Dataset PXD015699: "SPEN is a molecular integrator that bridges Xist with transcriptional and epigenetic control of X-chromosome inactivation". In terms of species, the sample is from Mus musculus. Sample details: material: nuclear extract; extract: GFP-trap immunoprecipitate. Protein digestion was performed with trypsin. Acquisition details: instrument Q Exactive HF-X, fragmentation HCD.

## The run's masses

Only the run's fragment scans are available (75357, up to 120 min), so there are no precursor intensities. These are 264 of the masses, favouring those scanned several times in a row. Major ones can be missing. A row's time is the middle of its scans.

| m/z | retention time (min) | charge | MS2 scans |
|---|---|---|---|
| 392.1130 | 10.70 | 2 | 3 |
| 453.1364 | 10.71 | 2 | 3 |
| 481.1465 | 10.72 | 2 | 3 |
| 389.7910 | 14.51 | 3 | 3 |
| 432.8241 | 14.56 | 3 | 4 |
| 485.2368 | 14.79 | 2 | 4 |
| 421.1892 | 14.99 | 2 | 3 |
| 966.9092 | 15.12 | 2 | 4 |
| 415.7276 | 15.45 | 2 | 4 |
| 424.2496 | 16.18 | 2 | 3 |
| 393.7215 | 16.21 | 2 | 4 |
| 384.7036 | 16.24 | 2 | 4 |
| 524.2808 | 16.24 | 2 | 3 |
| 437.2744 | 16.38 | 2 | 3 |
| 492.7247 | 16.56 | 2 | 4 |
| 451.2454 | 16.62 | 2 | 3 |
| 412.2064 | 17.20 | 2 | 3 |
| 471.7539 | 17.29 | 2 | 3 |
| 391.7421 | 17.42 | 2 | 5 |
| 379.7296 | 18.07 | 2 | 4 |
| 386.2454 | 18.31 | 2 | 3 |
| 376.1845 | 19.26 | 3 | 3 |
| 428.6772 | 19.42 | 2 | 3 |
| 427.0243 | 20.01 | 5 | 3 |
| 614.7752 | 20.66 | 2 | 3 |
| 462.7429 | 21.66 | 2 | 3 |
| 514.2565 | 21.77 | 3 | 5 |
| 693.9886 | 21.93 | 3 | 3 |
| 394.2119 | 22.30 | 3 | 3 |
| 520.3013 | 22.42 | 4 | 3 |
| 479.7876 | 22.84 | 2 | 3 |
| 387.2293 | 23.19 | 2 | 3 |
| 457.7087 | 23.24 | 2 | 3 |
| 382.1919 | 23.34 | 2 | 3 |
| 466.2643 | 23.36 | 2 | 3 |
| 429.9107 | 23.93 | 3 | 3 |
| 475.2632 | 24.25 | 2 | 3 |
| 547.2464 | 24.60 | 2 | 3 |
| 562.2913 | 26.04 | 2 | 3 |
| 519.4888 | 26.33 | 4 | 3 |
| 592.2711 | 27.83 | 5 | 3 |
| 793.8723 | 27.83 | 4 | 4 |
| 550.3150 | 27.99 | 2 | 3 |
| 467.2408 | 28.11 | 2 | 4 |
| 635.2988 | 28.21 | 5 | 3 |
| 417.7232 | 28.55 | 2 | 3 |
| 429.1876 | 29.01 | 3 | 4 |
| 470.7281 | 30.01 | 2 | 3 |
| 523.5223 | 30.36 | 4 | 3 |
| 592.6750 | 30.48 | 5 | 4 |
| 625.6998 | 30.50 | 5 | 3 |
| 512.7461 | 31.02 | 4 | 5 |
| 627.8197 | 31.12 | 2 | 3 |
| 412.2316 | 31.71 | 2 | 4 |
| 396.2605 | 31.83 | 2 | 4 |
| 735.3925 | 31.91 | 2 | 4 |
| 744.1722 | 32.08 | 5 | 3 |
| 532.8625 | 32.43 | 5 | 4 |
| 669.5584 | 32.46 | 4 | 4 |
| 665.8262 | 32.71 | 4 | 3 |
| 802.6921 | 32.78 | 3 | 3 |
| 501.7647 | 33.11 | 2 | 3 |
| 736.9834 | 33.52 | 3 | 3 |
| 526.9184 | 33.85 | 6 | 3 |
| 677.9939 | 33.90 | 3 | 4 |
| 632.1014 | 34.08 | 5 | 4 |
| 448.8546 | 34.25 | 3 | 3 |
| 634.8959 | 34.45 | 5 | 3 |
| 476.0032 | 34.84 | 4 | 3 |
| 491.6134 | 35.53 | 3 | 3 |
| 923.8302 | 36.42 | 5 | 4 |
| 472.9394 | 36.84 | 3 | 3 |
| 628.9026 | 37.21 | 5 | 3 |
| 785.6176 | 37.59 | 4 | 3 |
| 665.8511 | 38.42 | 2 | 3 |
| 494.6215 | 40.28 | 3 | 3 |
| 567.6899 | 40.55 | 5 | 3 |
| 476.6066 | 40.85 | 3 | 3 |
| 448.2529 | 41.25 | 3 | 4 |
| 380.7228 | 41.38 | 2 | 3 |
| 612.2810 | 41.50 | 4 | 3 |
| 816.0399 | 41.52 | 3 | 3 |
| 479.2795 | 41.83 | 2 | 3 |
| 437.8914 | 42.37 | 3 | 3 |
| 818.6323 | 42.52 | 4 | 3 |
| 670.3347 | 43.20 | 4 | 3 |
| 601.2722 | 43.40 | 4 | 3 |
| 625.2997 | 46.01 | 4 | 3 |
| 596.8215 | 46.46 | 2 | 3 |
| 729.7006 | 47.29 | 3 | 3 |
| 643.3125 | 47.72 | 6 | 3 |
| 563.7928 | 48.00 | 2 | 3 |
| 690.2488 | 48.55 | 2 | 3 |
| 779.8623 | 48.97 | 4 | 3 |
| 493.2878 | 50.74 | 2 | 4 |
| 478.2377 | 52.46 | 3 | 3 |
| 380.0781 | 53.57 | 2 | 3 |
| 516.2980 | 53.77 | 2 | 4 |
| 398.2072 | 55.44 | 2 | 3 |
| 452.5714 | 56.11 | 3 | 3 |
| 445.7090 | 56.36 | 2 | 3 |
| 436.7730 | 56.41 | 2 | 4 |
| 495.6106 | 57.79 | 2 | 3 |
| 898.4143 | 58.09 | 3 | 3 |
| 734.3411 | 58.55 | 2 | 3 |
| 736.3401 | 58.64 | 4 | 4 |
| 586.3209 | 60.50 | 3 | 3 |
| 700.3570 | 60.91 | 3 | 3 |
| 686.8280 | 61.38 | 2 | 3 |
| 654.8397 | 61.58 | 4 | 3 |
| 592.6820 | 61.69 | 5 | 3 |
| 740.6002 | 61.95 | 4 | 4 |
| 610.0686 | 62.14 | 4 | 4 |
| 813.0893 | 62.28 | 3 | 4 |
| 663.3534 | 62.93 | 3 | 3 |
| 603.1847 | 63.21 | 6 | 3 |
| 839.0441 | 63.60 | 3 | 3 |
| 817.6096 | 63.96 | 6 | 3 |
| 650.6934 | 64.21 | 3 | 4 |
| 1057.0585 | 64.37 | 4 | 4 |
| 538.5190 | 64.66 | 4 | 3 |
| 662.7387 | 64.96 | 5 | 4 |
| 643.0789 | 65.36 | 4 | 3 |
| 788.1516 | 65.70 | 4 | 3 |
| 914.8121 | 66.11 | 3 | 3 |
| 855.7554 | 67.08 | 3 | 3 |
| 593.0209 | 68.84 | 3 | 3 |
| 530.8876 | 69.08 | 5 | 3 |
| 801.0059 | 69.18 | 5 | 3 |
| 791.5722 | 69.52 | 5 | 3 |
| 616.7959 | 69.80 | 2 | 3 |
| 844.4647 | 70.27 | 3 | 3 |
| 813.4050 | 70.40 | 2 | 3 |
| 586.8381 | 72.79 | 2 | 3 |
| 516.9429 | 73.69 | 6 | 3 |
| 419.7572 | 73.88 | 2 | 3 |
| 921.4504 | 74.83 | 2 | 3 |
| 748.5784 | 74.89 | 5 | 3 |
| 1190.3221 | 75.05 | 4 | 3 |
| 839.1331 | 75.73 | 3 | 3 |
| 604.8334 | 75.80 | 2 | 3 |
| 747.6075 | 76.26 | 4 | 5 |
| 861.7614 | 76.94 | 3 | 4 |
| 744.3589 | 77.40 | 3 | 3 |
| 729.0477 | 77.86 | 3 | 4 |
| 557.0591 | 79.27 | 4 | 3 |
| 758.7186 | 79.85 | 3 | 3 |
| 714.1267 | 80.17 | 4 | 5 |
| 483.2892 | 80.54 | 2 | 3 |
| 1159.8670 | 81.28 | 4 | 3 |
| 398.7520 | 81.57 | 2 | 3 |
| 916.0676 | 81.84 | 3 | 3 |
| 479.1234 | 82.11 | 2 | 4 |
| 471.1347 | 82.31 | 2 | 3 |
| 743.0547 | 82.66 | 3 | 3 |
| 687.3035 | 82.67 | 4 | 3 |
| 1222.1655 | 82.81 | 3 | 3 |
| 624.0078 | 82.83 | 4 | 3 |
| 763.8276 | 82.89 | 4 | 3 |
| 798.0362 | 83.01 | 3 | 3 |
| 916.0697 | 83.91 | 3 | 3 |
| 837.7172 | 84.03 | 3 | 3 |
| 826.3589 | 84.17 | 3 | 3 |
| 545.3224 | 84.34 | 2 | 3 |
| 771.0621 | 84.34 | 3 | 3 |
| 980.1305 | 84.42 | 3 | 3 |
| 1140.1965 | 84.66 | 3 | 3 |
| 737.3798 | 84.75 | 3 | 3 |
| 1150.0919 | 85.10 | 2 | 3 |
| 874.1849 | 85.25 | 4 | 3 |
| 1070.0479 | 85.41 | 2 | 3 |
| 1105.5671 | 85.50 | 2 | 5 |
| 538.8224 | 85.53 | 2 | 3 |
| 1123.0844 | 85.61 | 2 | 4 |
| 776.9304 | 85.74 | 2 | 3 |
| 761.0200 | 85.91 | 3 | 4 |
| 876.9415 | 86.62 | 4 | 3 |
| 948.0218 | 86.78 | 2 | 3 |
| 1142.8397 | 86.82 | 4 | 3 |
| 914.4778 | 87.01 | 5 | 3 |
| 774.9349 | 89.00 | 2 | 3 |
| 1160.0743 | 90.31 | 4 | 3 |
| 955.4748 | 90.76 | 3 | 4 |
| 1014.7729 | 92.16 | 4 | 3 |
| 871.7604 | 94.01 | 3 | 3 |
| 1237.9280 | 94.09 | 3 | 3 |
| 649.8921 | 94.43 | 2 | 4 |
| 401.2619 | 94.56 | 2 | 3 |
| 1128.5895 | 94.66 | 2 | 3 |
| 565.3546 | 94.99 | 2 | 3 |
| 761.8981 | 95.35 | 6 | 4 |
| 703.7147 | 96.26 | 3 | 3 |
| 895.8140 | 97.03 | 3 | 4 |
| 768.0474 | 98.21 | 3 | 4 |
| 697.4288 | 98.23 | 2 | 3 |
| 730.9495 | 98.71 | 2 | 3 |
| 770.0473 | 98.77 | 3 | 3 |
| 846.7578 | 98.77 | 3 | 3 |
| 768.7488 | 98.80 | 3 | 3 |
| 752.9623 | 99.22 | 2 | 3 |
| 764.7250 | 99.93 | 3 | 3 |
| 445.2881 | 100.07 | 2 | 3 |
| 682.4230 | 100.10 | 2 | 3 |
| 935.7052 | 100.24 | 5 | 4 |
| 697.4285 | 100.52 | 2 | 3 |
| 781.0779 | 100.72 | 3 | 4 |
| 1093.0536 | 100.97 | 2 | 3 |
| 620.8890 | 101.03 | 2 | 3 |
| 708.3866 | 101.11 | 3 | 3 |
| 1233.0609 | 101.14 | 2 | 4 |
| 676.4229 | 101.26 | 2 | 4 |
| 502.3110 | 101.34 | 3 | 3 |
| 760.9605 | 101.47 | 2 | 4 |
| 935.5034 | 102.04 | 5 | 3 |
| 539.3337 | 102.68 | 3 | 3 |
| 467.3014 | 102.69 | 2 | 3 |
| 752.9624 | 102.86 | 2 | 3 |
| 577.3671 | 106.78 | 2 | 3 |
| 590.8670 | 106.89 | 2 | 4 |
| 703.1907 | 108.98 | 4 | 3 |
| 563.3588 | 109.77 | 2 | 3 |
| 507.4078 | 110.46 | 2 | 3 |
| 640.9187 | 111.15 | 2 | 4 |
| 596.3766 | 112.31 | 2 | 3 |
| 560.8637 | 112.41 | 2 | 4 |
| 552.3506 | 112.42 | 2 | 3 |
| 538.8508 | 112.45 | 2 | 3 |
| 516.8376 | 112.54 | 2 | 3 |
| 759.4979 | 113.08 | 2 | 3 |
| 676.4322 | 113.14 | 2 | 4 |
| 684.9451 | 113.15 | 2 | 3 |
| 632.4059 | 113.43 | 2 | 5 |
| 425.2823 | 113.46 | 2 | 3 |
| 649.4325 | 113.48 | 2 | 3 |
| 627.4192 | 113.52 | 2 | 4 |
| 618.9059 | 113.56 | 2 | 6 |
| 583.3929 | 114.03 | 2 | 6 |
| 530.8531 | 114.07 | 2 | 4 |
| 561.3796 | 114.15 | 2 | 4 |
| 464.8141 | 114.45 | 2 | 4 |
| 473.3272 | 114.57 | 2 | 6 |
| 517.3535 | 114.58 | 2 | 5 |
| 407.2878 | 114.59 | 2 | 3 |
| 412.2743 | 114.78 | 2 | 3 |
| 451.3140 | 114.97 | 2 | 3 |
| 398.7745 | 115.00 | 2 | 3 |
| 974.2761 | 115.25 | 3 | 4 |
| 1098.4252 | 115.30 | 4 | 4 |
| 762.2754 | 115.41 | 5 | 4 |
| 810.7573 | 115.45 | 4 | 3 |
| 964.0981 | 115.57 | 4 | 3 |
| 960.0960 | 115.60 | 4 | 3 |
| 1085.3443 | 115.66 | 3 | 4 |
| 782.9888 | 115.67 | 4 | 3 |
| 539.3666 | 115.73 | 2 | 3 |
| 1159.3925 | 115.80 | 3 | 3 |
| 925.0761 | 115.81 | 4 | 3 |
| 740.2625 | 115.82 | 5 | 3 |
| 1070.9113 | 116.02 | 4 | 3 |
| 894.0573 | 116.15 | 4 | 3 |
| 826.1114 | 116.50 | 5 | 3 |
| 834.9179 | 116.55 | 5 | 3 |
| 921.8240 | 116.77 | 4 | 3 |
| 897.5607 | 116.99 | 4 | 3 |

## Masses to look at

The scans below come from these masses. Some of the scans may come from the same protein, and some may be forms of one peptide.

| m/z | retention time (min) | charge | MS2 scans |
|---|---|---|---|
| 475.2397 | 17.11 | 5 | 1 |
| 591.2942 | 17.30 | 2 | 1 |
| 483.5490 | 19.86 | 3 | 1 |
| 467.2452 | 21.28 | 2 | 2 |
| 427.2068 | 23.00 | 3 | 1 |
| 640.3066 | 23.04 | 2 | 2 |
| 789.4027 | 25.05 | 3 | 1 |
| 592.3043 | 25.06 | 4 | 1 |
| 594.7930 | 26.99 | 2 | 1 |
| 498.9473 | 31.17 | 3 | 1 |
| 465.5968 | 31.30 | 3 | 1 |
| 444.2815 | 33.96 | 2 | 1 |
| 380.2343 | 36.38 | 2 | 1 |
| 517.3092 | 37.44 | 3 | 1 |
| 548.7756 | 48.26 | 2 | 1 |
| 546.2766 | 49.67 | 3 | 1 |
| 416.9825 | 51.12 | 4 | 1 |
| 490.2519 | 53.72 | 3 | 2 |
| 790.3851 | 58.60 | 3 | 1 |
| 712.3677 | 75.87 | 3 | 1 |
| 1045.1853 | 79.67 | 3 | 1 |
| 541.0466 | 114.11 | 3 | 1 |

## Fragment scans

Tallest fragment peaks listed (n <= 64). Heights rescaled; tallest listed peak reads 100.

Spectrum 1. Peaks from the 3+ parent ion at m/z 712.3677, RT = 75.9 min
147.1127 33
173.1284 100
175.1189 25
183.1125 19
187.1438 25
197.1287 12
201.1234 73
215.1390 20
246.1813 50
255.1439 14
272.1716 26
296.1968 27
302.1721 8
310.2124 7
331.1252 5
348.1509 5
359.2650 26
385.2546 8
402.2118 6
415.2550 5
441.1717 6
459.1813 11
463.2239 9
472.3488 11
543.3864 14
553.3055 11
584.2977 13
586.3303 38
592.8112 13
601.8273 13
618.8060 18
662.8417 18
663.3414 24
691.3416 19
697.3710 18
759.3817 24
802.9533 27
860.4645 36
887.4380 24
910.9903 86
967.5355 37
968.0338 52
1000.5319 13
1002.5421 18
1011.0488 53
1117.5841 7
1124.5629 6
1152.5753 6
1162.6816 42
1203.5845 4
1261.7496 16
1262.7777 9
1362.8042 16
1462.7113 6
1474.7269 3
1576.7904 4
Assignments: 175.1189 [y1 +R], 272.1716 [y2 +P], 385.2546 [y3 +L], 759.3817 [y6 +NME], 887.4380 [y7 +Q], 1000.5319 [y8 +L], 215.1390 [b2 +LT], 255.1439 [y2-NH3], 197.1287 [b2-H2O], 310.2124 [b3-H2O], 187.1438 [a2]
First choice: LTLASQTSTTMLQNMELPR (high)
Protein: Nuclear receptor coactivator 6 (Ncoa6, Q9JL19)
Likely interfering peptide: LSLTDNQTVSKEFQALIVK, 3+, precursor 712.06. Ions: 147.1127 [y1], 201.1234 [b2], 246.1813 [y2], 359.2650 [y3], 415.2550 [b4], 472.3488 [y4], 543.3864 [y5], 1162.6816 [y10], 1261.7496 [y11], 1362.8042 [y12]

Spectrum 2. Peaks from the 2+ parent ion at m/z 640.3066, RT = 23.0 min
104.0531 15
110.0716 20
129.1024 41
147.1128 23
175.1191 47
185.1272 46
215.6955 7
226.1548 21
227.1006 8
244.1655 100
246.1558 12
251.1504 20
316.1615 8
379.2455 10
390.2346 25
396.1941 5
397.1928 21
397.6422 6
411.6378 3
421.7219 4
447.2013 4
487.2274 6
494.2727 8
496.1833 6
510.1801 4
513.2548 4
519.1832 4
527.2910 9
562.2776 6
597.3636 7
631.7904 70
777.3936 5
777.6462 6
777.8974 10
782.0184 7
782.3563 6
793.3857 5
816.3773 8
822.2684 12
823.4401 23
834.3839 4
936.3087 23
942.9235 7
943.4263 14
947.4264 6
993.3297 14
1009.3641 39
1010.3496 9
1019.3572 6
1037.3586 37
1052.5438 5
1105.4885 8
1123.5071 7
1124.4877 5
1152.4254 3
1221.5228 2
Assignments: 175.1191 [y1 +R], 246.1558 [y2 +A], 793.3857 [y7], 397.1928 [y7++], 1123.5071 [y10 +SNE], 487.2274 [b4], 816.3773 [b7 +ETV], 947.4264 [b8 +M], 1105.4885 [b10 +SA], 316.1615 [y3-NH3], 447.2013 [y4-NH3], 631.7904 [parent-NH3++], 104.0531 [immonium M]
First choice: RSNEETVMSAR (very high)
Protein: Nuclear speckle splicing regulatory protein 1 (Nsrp1, Q5NCR9)

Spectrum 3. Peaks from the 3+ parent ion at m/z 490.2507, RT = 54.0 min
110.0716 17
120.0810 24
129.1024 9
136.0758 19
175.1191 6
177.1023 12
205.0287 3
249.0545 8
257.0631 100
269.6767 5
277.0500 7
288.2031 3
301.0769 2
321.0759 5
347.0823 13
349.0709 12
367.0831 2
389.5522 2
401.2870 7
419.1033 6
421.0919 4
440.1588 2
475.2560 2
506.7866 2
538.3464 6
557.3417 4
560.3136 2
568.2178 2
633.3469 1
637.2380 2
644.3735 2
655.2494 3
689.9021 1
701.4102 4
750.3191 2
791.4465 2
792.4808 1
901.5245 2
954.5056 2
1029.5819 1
Assignments: 175.1191 [y1 +R], 288.2031 [y2 +L], 401.2870 [y3 +L], 538.3464 [y4 +H], 269.6767 [y4++], 701.4102 [y5 +Y], 901.5245 [y7 +SI], 1029.5819 [y8 +Q], 389.5522 [y9+++ +H], 440.1588 [b3 +[Acetyl]-MEH], 568.2178 [b4 +Q], 655.2494 [b5 +S], 506.7866 [y8-NH3++], 637.2380 [b5-H2O], 750.3191 [b6-H2O], 110.0716 [immonium H], 136.0758 [immonium Y]
First choice: [Acetyl]-MEHQSIYHLLR (very high)
Protein: Reproductive homeobox 1 (Rhox1, B1APN4)
Likely interfering peptide: GFPTIYFSPANKK, 3+, precursor 490.60. Ions: 557.3417 [y5], 644.3735 [y6], 791.4465 [y7], 954.5056 [y8]

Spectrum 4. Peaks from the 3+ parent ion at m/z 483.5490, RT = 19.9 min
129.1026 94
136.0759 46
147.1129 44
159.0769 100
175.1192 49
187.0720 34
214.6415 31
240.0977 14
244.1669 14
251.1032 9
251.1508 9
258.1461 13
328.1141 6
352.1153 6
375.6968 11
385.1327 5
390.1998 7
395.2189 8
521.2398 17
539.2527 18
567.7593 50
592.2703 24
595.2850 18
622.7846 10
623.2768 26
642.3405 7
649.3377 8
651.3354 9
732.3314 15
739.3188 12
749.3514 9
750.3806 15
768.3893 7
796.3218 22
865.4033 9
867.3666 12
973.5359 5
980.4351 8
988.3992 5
Assignments: 147.1129 [y1 +K], 390.1998 [y3 +NE], 521.2398 [y4 +M], 649.3377 [y5 +K], 750.3806 [y6 +T], 375.6968 [y6++], 865.4033 [y7 +D], 980.4351 [y8 +D], 539.2527 [y9++ +P], 567.7593 [y10++ +G], 187.0720 [b2 +DA], 129.1026 [y1-H2O], 258.1461 [y2-H2O], 622.7846 [y11-H2O++], 623.2768 [y11-NH3++], 159.0769 [a2], 328.1141 [internal-PDD]
First choice: DAQGPDDTKMNEK (very high)
Protein: Sister chromatid cohesion protein PDS5 homolog B (Pds5b, Q4VA53)

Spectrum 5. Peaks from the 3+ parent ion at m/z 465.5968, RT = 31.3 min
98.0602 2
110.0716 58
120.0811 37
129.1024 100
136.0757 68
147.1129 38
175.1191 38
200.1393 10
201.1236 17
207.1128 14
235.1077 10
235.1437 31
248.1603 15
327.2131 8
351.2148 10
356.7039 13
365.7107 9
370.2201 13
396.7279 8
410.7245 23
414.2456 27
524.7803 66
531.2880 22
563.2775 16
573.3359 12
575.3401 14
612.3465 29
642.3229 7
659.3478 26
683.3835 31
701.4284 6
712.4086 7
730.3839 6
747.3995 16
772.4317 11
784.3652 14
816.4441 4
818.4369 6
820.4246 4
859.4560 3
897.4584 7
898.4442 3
Assignments: 147.1129 [y1 +K], 248.1603 [y2 +T], 575.3401 [y5 +LDV], 356.7039 [y6++ +H], 370.2201 [b4], 612.3465 [b6 +LE], 683.3835 [b7 +A], 410.7245 [b8++ +H], 524.7803 [b10++ +LD], 129.1024 [y1-H2O], 110.0716 [immonium H]
First choice: RAAALEAHLDVTK (very high)
Protein: Nuclear speckle splicing regulatory protein 1 (Nsrp1, Q5NCR9)

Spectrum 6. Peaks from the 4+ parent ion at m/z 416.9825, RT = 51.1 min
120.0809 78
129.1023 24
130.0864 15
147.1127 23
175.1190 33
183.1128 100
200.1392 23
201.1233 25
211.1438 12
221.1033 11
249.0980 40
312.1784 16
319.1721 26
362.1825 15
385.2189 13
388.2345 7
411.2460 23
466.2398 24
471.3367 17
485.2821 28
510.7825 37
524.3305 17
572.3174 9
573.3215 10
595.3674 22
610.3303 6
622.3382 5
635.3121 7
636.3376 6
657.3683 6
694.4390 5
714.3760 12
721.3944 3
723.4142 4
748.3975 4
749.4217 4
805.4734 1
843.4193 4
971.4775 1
Assignments: 175.1190 [y1 +R], 312.1784 [y2 +H], 411.2460 [y3 +V], 524.3305 [y4 +L], 595.3674 [y5 +A], 694.4390 [y6 +V], 385.2189 [b3 +DLR], 714.3760 [b6 +LTD], 843.4193 [b7 +E], 971.4775 [b8 +Q], 805.4734 [y7-NH3], 201.1233 [a2]
First choice: DLRLTDEQVALVHR (very high)
Protein: Ribosome biogenesis protein BOP1 (Bop1, P97452)

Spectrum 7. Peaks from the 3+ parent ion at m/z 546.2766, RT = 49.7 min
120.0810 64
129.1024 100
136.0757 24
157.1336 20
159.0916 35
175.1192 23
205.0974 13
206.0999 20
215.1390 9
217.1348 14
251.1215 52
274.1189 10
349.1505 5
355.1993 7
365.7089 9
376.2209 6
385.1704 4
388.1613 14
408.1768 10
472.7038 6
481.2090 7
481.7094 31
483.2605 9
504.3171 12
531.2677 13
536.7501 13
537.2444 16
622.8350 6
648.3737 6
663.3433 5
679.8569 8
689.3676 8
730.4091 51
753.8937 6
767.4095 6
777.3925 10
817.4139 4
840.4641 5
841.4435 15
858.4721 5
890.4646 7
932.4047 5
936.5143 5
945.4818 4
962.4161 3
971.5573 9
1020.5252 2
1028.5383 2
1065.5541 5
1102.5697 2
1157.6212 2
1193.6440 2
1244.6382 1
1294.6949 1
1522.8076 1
Assignments: 376.2209 [y3 +QTK], 504.3171 [y4 +K], 730.4091 [y6 +PE], 365.7089 [y6++], 858.4721 [y7 +Q], 971.5573 [y8 +L], 1157.6212 [y9 +W], 622.8350 [y10++ +S], 679.8569 [y11++ +N], 129.1024 [y1-H2O], 840.4641 [y7-H2O], 841.4435 [y7-NH3], 251.1215 [a2], 349.1505 [internal-FNS], 355.1993 [internal-PEK], 388.1613 [internal-NSW], 483.2605 [internal-QPEK], 120.0810 [immonium F], 159.0916 [immonium W]
First choice: MFNSWLQPEKQTK (very high)
Protein: Zinc finger and SCAN domain containing protein 4C (Zscan4c, Q80VJ6) (or a close relative)

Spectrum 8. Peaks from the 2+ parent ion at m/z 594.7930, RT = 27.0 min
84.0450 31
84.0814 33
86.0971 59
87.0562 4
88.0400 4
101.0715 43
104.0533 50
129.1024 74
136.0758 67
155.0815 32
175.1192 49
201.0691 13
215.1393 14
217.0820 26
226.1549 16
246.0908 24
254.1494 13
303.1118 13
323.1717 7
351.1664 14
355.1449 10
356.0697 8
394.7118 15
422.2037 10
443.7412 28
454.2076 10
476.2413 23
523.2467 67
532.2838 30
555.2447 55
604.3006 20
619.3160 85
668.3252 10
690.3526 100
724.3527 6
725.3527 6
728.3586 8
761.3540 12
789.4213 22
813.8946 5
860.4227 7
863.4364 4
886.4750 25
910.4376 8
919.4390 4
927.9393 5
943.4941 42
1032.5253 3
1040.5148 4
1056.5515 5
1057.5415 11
Assignments: 175.1192 [y1 +R], 532.2838 [y5], 619.3160 [y6 +S], 690.3526 [y7 +A], 789.4213 [y8 +V], 886.4750 [y9 +P], 443.7412 [y9++], 943.4941 [y10 +G], 1057.5415 [y11 +N], 246.0908 [b2 +MN], 303.1118 [b3 +G], 1040.5148 [y11-NH3], 254.1494 [internal-GPV], 87.0562 [immonium N], 104.0533 [immonium M]
First choice: MNGPVASGNSVR (very high)
Protein: Nuclear receptor coactivator 6 (Ncoa6, Q9JL19)

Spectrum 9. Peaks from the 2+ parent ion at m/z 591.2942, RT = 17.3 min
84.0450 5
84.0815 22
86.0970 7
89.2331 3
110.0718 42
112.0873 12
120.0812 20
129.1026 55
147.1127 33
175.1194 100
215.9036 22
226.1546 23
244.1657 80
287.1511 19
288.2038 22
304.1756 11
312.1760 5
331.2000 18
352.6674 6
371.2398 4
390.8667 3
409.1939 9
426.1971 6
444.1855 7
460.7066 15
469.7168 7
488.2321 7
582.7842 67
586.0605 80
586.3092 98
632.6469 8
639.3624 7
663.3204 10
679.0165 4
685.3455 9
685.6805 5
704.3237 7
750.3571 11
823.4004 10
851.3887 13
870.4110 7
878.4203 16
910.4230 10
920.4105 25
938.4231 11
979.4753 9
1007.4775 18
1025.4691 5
Assignments: 175.1194 [y1 +R], 312.1760 [y2 +H], 663.3204 [y5 +STY], 750.3571 [y6 +S], 878.4203 [y7 +Q], 304.1756 [b2 +FR], 870.4110 [b7], 1007.4775 [b8 +H], 287.1511 [b2-NH3], 979.4753 [a8], 582.7842 [parent-NH3++], 84.0450 [immonium Q-NH3], 110.0718 [immonium H], 112.0873 [immonium R-NH3], 120.0812 [immonium F]
First choice: FRQSSTYHR (high)
Protein: Zinc finger and SCAN domain containing protein 4C (Zscan4c, Q80VJ6) (or a close relative)
Likely interfering peptide: HRDHSAFSPK, 2+, precursor 591.29. Ions: 147.1127 [y1], 244.1657 [y2], 331.2000 [y3], 409.1939 [b3], 704.3237 [b6], 851.3887 [b7], 938.4231 [b8]

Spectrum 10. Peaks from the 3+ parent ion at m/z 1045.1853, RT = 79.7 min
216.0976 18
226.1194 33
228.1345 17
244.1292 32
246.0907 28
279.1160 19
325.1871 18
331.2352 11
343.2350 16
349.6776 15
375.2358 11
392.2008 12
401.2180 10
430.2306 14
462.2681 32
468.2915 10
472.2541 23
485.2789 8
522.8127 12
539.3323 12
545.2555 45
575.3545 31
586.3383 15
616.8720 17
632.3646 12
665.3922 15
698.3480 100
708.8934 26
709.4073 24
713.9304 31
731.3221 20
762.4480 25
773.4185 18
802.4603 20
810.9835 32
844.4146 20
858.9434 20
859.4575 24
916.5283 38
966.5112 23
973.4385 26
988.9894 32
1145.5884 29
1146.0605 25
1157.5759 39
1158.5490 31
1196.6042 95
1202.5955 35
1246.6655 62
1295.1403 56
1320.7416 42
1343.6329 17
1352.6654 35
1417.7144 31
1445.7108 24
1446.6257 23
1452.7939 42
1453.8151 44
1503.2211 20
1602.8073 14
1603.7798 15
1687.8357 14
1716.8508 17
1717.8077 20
Assignments: 375.2358 [y3 +LSR], 462.2681 [y4 +S], 575.3545 [y5 +L], 916.5283 [y8 +NQV], 522.8127 [y9++ +K], 1246.6655 [y11 +SD], 708.8934 [y13++ +GL], 773.4185 [y14++ +E], 858.9434 [y16++ +NG], 988.9894 [y18++ +ME], 1145.5884 [y21++ +EAL], 1295.1403 [y24++ +GEL], 1352.6654 [y25++ +D], 1445.7108 [y27++ +SV], 1503.2211 [y28++ +D], 244.1292 [b2 +KD], 430.2306 [b4 +SV], 545.2555 [b5 +D], 731.3221 [b7 +GE], 844.4146 [b8 +L], 973.4385 [b9 +E], 1157.5759 [b11 +AL], 1343.6329 [y25-H2O++], 226.1194 [b2-H2O], 228.1345 [internal-QV]
First choice: KDSVDGELEALMENGEGLSDKNQVLSLSR (very high)
Protein: Histone-lysine N-methyltransferase SETD2 (Setd2, E9Q5F9)

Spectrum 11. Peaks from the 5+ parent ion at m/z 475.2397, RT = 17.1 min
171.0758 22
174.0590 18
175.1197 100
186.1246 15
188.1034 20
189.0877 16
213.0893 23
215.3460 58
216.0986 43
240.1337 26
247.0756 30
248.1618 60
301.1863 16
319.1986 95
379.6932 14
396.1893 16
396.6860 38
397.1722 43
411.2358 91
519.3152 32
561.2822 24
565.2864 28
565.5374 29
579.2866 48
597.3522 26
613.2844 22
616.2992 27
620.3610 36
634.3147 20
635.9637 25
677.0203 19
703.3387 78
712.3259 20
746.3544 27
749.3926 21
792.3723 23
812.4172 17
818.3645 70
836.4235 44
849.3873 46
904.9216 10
Assignments: 248.1618 [y2 +TK], 319.1986 [y3 +A], 519.3152 [y5 +SL], 620.3610 [y6 +T], 749.3926 [y7 +E], 836.4235 [y8 +S], 579.2866 [y11++ +PSH], 216.0986 [b2 +NT], 301.1863 [y3-H2O], 188.1034 [a2], 411.2358 [internal-QGKP]
First choice: NTEKDKGEQGKPSHSETSLATK (high)
Protein: Nuclear speckle splicing regulatory protein 1 (Nsrp1, Q5NCR9)

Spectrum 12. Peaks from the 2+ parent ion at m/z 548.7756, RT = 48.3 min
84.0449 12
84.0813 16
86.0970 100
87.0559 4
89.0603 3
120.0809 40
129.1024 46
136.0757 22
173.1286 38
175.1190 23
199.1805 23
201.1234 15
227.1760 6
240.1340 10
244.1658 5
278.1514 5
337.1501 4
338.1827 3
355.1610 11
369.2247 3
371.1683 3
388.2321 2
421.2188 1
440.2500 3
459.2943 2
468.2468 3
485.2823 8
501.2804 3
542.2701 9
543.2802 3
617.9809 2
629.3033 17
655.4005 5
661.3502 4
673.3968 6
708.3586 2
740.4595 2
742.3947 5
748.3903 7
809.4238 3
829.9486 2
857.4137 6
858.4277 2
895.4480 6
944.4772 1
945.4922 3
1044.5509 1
Assignments: 175.1190 [y1 +R], 338.1827 [y2 +Y], 542.2701 [y4 +GF], 629.3033 [y5 +S], 742.3947 [y6 +L], 857.4137 [y7 +D], 240.1340 [b2 +[Gln->pyro-Glu]-QK], 355.1610 [b3 +D], 468.2468 [b4 +L], 337.1501 [b3-H2O], 84.0449 [a1], 440.2500 [a4], 173.1286 [internal-LS-CO], 201.1234 [internal-LS], 84.0813 [immonium K-NH3], 86.0970 [immonium L/I], 120.0809 [immonium F], 136.0757 [immonium Y]
First choice: [Gln->pyro-Glu]-QKDLSGFYR (very high)
Protein: Nuclear speckle splicing regulatory protein 1 (Nsrp1, Q5NCR9)

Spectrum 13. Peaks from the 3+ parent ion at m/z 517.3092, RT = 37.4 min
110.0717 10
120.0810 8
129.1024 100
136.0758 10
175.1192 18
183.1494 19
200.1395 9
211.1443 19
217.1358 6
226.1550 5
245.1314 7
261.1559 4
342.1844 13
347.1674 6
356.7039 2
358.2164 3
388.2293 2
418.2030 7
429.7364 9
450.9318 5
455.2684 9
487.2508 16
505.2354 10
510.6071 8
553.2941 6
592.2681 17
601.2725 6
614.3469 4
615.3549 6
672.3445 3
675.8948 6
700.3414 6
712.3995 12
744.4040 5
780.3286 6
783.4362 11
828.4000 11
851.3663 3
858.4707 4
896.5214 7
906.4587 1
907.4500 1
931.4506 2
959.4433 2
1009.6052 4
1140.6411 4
Assignments: 487.2508 [y4], 712.3995 [y6 +PK], 356.7039 [y6++], 783.4362 [y7 +A], 896.5214 [y8 +I], 1009.6052 [y9 +L], 1140.6411 [y10 +M], 675.8948 [y12++ +PL], 450.9318 [y12+++], 200.1395 [b2 +AK], 129.1024 [y1-H2O]
First choice: AKPLMLIAPKPQDK (very high)
Protein: Activity-dependent neuroprotector homeobox protein (Adnp, Q9Z103)

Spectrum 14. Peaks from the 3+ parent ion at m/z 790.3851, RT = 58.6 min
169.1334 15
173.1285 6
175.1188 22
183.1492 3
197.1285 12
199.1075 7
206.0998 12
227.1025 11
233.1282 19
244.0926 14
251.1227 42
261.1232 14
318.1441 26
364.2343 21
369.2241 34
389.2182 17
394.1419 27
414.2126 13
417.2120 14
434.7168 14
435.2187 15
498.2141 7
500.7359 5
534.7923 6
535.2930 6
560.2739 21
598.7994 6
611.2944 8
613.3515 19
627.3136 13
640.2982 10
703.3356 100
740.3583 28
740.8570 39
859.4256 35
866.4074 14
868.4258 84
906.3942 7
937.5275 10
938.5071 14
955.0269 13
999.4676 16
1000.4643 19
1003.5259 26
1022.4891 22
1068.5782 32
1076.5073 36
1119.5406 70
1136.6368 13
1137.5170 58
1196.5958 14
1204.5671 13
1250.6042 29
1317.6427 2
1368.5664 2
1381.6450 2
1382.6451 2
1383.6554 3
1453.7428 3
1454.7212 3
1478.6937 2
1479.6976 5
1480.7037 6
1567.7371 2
Assignments: 175.1188 [y1 +R], 703.3356 [y6], 859.4256 [y8 +GV], 1119.5406 [y10 +PY], 560.2739 [y10++], 414.2126 [b3 +IYH], 866.4074 [b7], 1022.4891 [b9 +VG], 1137.5170 [b10 +D], 1250.6042 [b11 +I], 1567.7371 [b14 +PYG], 318.1441 [internal-PYG], 417.2120 [internal-PYGV]
First choice: IYHPEPEVGDIPYGVPQDSTR (very high)
Protein: Zinc finger and SCAN domain containing protein 4C (Zscan4c, Q80VJ6) (or a close relative)
Likely interfering peptide: MFDYTDDPEGPVMPGSHSVER, 3+, precursor 789.34. Ions: 394.1419 [b3], 868.4258 [y8], 999.4676 [y9], 1381.6450 [y13], 1478.6937 [y14]

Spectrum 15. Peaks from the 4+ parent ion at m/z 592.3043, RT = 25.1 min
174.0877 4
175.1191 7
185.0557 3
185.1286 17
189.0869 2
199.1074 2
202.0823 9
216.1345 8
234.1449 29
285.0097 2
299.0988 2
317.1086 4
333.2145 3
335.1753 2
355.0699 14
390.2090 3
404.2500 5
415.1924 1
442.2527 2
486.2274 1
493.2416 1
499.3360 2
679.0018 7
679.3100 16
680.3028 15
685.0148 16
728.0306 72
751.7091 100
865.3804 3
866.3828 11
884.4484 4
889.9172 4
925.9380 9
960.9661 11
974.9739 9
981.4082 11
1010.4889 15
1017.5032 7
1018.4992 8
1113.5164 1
Assignments: 234.1449 [y2 +SK], 333.2145 [y3 +V], 404.2500 [y4 +A], 442.2527 [y8++], 884.4484 [y16++], 685.0148 [y18+++ +ER], 728.0306 [y19+++ +E], 751.7091 [y20+++ +A], 185.1286 [b2 +LA], 1017.5032 [b18++], 216.1345 [y2-H2O], 1018.4992 [y18-NH3++], 415.1924 [internal-EER], 486.2274 [internal-AEER]
First choice: LAEERPEKGSEQERPPEAVSK (high)
Protein: Nuclear speckle splicing regulatory protein 1 (Nsrp1, Q5NCR9)

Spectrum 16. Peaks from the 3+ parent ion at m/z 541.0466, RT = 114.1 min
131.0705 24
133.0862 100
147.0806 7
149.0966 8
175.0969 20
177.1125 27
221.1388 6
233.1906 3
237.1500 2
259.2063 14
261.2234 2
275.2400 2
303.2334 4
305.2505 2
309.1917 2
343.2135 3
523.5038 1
Assignments: -
First choice: not identified

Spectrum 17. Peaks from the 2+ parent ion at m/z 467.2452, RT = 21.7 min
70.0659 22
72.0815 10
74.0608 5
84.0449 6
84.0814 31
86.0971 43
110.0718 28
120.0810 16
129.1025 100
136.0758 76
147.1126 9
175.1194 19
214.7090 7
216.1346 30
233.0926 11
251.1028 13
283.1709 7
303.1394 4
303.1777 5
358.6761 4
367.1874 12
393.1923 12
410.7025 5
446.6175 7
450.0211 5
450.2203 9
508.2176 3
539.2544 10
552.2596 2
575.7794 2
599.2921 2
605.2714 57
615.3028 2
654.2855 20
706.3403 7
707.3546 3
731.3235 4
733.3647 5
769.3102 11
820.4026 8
Assignments: 175.1194 [y1 +R], 393.1923 [y3 +MS], 508.2176 [y4 +D], 605.2714 [y5 +P], 303.1394 [y5++], 733.3647 [y6 +K], 367.1874 [y6++], 820.4026 [y7 +S], 410.7025 [y7++], 358.6761 [y6-NH3++], 70.0659 [immonium P], 84.0814 [immonium K-NH3], 86.0971 [immonium L/I]
First choice: ISKPDMSR (very high)
Protein: Sister chromatid cohesion protein PDS5 homolog B (Pds5b, Q4VA53)

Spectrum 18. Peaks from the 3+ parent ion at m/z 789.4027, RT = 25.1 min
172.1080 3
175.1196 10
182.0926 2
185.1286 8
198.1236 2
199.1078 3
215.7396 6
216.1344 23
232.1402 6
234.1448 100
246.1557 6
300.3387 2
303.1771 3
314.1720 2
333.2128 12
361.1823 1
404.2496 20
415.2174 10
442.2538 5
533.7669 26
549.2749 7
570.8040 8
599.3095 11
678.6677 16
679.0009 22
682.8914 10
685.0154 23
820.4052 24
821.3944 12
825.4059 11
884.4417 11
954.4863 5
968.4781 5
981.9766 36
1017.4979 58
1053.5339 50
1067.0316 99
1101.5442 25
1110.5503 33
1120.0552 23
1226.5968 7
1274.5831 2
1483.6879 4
The same neutral mass as scan 15, in a different charge state and at about the same time. The peaks in common include that scan's b2, b18++, y2, y3, y4, y8++, y16++ and y18+++.
Assignments: 234.1448 [y2 +SK], 333.2128 [y3 +V], 404.2496 [y4 +A], 442.2538 [y8++], 570.8040 [y10++ +QE], 884.4417 [y16++], 685.0154 [y18+++ +ER], 185.1286 [b2 +LA], 314.1720 [b3 +E], 599.3095 [b5 +ER], 825.4059 [b7 +PE], 549.2749 [b10++ +KGS], 1226.5968 [b11 +E], 1483.6879 [b13 +QE], 820.4052 [b14++ +R], 981.9766 [b17++ +PPE], 1017.4979 [b18++ +A], 1067.0316 [b19++ +V], 1110.5503 [b20++ +S], 216.1344 [y2-H2O], 1101.5442 [b20-H2O++]
First choice: LAEERPEKGSEQERPPEAVSK (very high)
Protein: Nuclear speckle splicing regulatory protein 1 (Nsrp1, Q5NCR9)

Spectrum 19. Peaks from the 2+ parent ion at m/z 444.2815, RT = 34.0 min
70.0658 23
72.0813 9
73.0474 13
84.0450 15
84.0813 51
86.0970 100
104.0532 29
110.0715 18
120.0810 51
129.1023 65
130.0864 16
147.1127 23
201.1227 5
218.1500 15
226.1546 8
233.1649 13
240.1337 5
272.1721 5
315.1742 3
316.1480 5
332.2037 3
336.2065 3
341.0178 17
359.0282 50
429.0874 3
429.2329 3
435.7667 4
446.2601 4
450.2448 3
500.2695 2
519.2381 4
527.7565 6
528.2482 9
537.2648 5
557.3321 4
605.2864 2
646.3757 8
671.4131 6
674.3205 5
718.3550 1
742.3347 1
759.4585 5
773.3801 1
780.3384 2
Assignments: 147.1127 [y1 +K], 218.1500 [y2 +A], 646.3757 [y6], 759.4585 [y7 +I], 557.3321 [b5], 129.1023 [y1-H2O], 130.0864 [y1-NH3], 201.1227 [y2-NH3], 435.7667 [parent-NH3++], 316.1480 [internal-ISD], 429.2329 [internal-ISDI], 84.0813 [immonium K-NH3], 86.0970 [immonium L/I]
First choice: KISDILAK (high)
Protein: Protein CMSS1 (Cmss1, Q9CZT6)

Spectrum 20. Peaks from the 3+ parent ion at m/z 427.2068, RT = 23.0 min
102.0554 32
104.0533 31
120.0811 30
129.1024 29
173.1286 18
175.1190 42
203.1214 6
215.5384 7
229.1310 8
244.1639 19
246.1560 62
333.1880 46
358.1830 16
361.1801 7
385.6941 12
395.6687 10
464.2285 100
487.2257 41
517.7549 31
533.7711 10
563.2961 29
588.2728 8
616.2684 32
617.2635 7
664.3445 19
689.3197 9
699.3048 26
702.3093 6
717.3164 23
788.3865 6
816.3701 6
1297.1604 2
The same neutral mass as scan 2, in a different charge state and at about the same time. Recurring here: scan 2's b4, y1 and y2.
Assignments: 175.1190 [y1 +R], 246.1560 [y2 +A], 333.1880 [y3 +S], 464.2285 [y4 +M], 563.2961 [y5 +V], 664.3445 [y6 +T], 358.1830 [b3 +RSN], 487.2257 [b4 +E], 616.2684 [b5 +E], 717.3164 [b6 +T], 229.1310 [y2-NH3], 699.3048 [b6-H2O], 588.2728 [a5], 689.3197 [a6], 102.0554 [immonium E], 104.0533 [immonium M]
First choice: RSNEETVMSAR (very high)
Protein: Nuclear speckle splicing regulatory protein 1 (Nsrp1, Q5NCR9)

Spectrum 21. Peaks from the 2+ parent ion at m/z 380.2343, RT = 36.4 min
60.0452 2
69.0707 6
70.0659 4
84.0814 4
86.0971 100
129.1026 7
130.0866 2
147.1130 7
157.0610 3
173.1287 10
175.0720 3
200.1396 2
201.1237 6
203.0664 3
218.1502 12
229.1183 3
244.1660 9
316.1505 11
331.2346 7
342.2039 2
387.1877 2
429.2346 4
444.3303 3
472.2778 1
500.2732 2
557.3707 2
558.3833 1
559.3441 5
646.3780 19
Relative to scan 19, the neutral mass is about 128.09 Da lighter. The peaks in common include scan 19's y1, y2 and y6. Moved by the same mass: that scan's b5 to 429.2346 (b4 here).
Assignments: 147.1130 [y1 +K], 218.1502 [y2 +A], 331.2346 [y3 +L], 559.3441 [y5 +DI], 646.3780 [y6 +S], 201.1237 [b2 +IS], 316.1505 [b3 +D], 429.2346 [b4 +I], 129.1026 [y1-H2O], 130.0866 [y1-NH3], 200.1396 [y2-H2O], 173.1287 [a2], 175.0720 [internal-SD-CO], 203.0664 [internal-SD], 229.1183 [internal-DI], 342.2039 [internal-DIL], 60.0452 [immonium S], 84.0814 [immonium K-NH3], 86.0971 [immonium L/I]
First choice: ISDILAK (very high)
Protein: Protein CMSS1 (Cmss1, Q9CZT6)

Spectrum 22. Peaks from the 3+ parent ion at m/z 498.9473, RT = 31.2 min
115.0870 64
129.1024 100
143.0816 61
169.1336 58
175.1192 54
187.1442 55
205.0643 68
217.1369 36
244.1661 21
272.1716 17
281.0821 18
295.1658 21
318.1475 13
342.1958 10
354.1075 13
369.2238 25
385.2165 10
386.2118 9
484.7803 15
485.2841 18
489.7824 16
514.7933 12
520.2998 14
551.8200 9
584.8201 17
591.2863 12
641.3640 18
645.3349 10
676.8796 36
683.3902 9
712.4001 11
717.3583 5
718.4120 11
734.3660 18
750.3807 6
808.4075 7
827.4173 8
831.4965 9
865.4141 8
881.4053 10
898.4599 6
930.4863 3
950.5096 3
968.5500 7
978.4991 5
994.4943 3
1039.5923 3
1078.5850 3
Assignments: 718.4120 [y6], 831.4965 [y7 +L], 968.5500 [y8 +H], 484.7803 [y8++], 1039.5923 [y9 +A], 520.2998 [y9++], 584.8201 [y10++ +E], 641.3640 [y11++ +L], 676.8796 [y12++ +A], 712.4001 [y13++ +A], 143.0816 [b2 +AA], 129.1024 [y1-H2O], 115.0870 [a2]
First choice: AAALEAHLDVTKQK (very high)
Protein: Nuclear speckle splicing regulatory protein 1 (Nsrp1, Q5NCR9)

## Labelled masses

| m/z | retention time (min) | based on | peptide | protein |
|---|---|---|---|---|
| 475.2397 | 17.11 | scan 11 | NTEKDKGEQGKPSHSETSLATK | Nsrp1 |
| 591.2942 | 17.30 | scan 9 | FRQSSTYHR | Zscan4c (or a close relative) |
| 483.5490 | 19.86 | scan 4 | DAQGPDDTKMNEK | Pds5b |
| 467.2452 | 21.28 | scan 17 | ISKPDMSR | Pds5b |
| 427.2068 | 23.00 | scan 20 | RSNEETVMSAR | Nsrp1 |
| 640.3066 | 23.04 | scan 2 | RSNEETVMSAR | Nsrp1 |
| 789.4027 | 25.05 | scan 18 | LAEERPEKGSEQERPPEAVSK | Nsrp1 |
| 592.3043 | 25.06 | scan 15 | LAEERPEKGSEQERPPEAVSK | Nsrp1 |
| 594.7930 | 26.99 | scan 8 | MNGPVASGNSVR | Ncoa6 |
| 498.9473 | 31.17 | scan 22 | AAALEAHLDVTKQK | Nsrp1 |
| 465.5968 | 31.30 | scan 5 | RAAALEAHLDVTK | Nsrp1 |
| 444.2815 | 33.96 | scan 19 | KISDILAK | Cmss1 |
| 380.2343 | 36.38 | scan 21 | ISDILAK | Cmss1 |
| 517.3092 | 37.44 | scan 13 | AKPLMLIAPKPQDK | Adnp |
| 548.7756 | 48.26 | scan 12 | [Gln->pyro-Glu]-QKDLSGFYR | Nsrp1 |
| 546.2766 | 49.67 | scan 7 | MFNSWLQPEKQTK | Zscan4c (or a close relative) |
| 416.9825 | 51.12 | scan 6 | DLRLTDEQVALVHR | Bop1 |
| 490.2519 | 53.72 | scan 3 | [Acetyl]-MEHQSIYHLLR | Rhox1 |
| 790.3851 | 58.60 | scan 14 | IYHPEPEVGDIPYGVPQDSTR | Zscan4c (or a close relative) |
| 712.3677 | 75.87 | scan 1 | LTLASQTSTTMLQNMELPR | Ncoa6 |
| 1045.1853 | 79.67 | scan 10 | KDSVDGELEALMENGEGLSDKNQVLSLSR | Setd2 |
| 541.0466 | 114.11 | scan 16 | not assigned | - |

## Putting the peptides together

- Scans 1 and 8: 2 peptides of Nuclear receptor coactivator 6 (Ncoa6, Q9JL19). These scans cover residues 149-160 and 1358-1376 of its 2067 residues.
- Scans 2, 5, 11, 12, 15, 18, 20 and 22: 6 peptides of Nuclear speckle splicing regulatory protein 1 (Nsrp1, Q5NCR9). These scans cover residues 163-184, 462-483, 486-506 and 510-520 of its 542 residues.
- Scans 4 and 17: 2 peptides of Sister chromatid cohesion protein PDS5 homolog B (Pds5b, Q4VA53). These scans cover residues 870-877 and 1052-1064 of its 1446 residues.
- Scans 7, 9 and 14: 3 peptides of Zinc finger and SCAN domain containing protein 4C (Zscan4c, Q80VJ6). These scans cover residues 61-73, 309-329 and 489-497 of its 506 residues. Each could also come from a close relative.
- Scans 19 and 21: 2 peptides of Protein CMSS1 (Cmss1, Q9CZT6). These scans cover residues 74-81 of its 276 residues.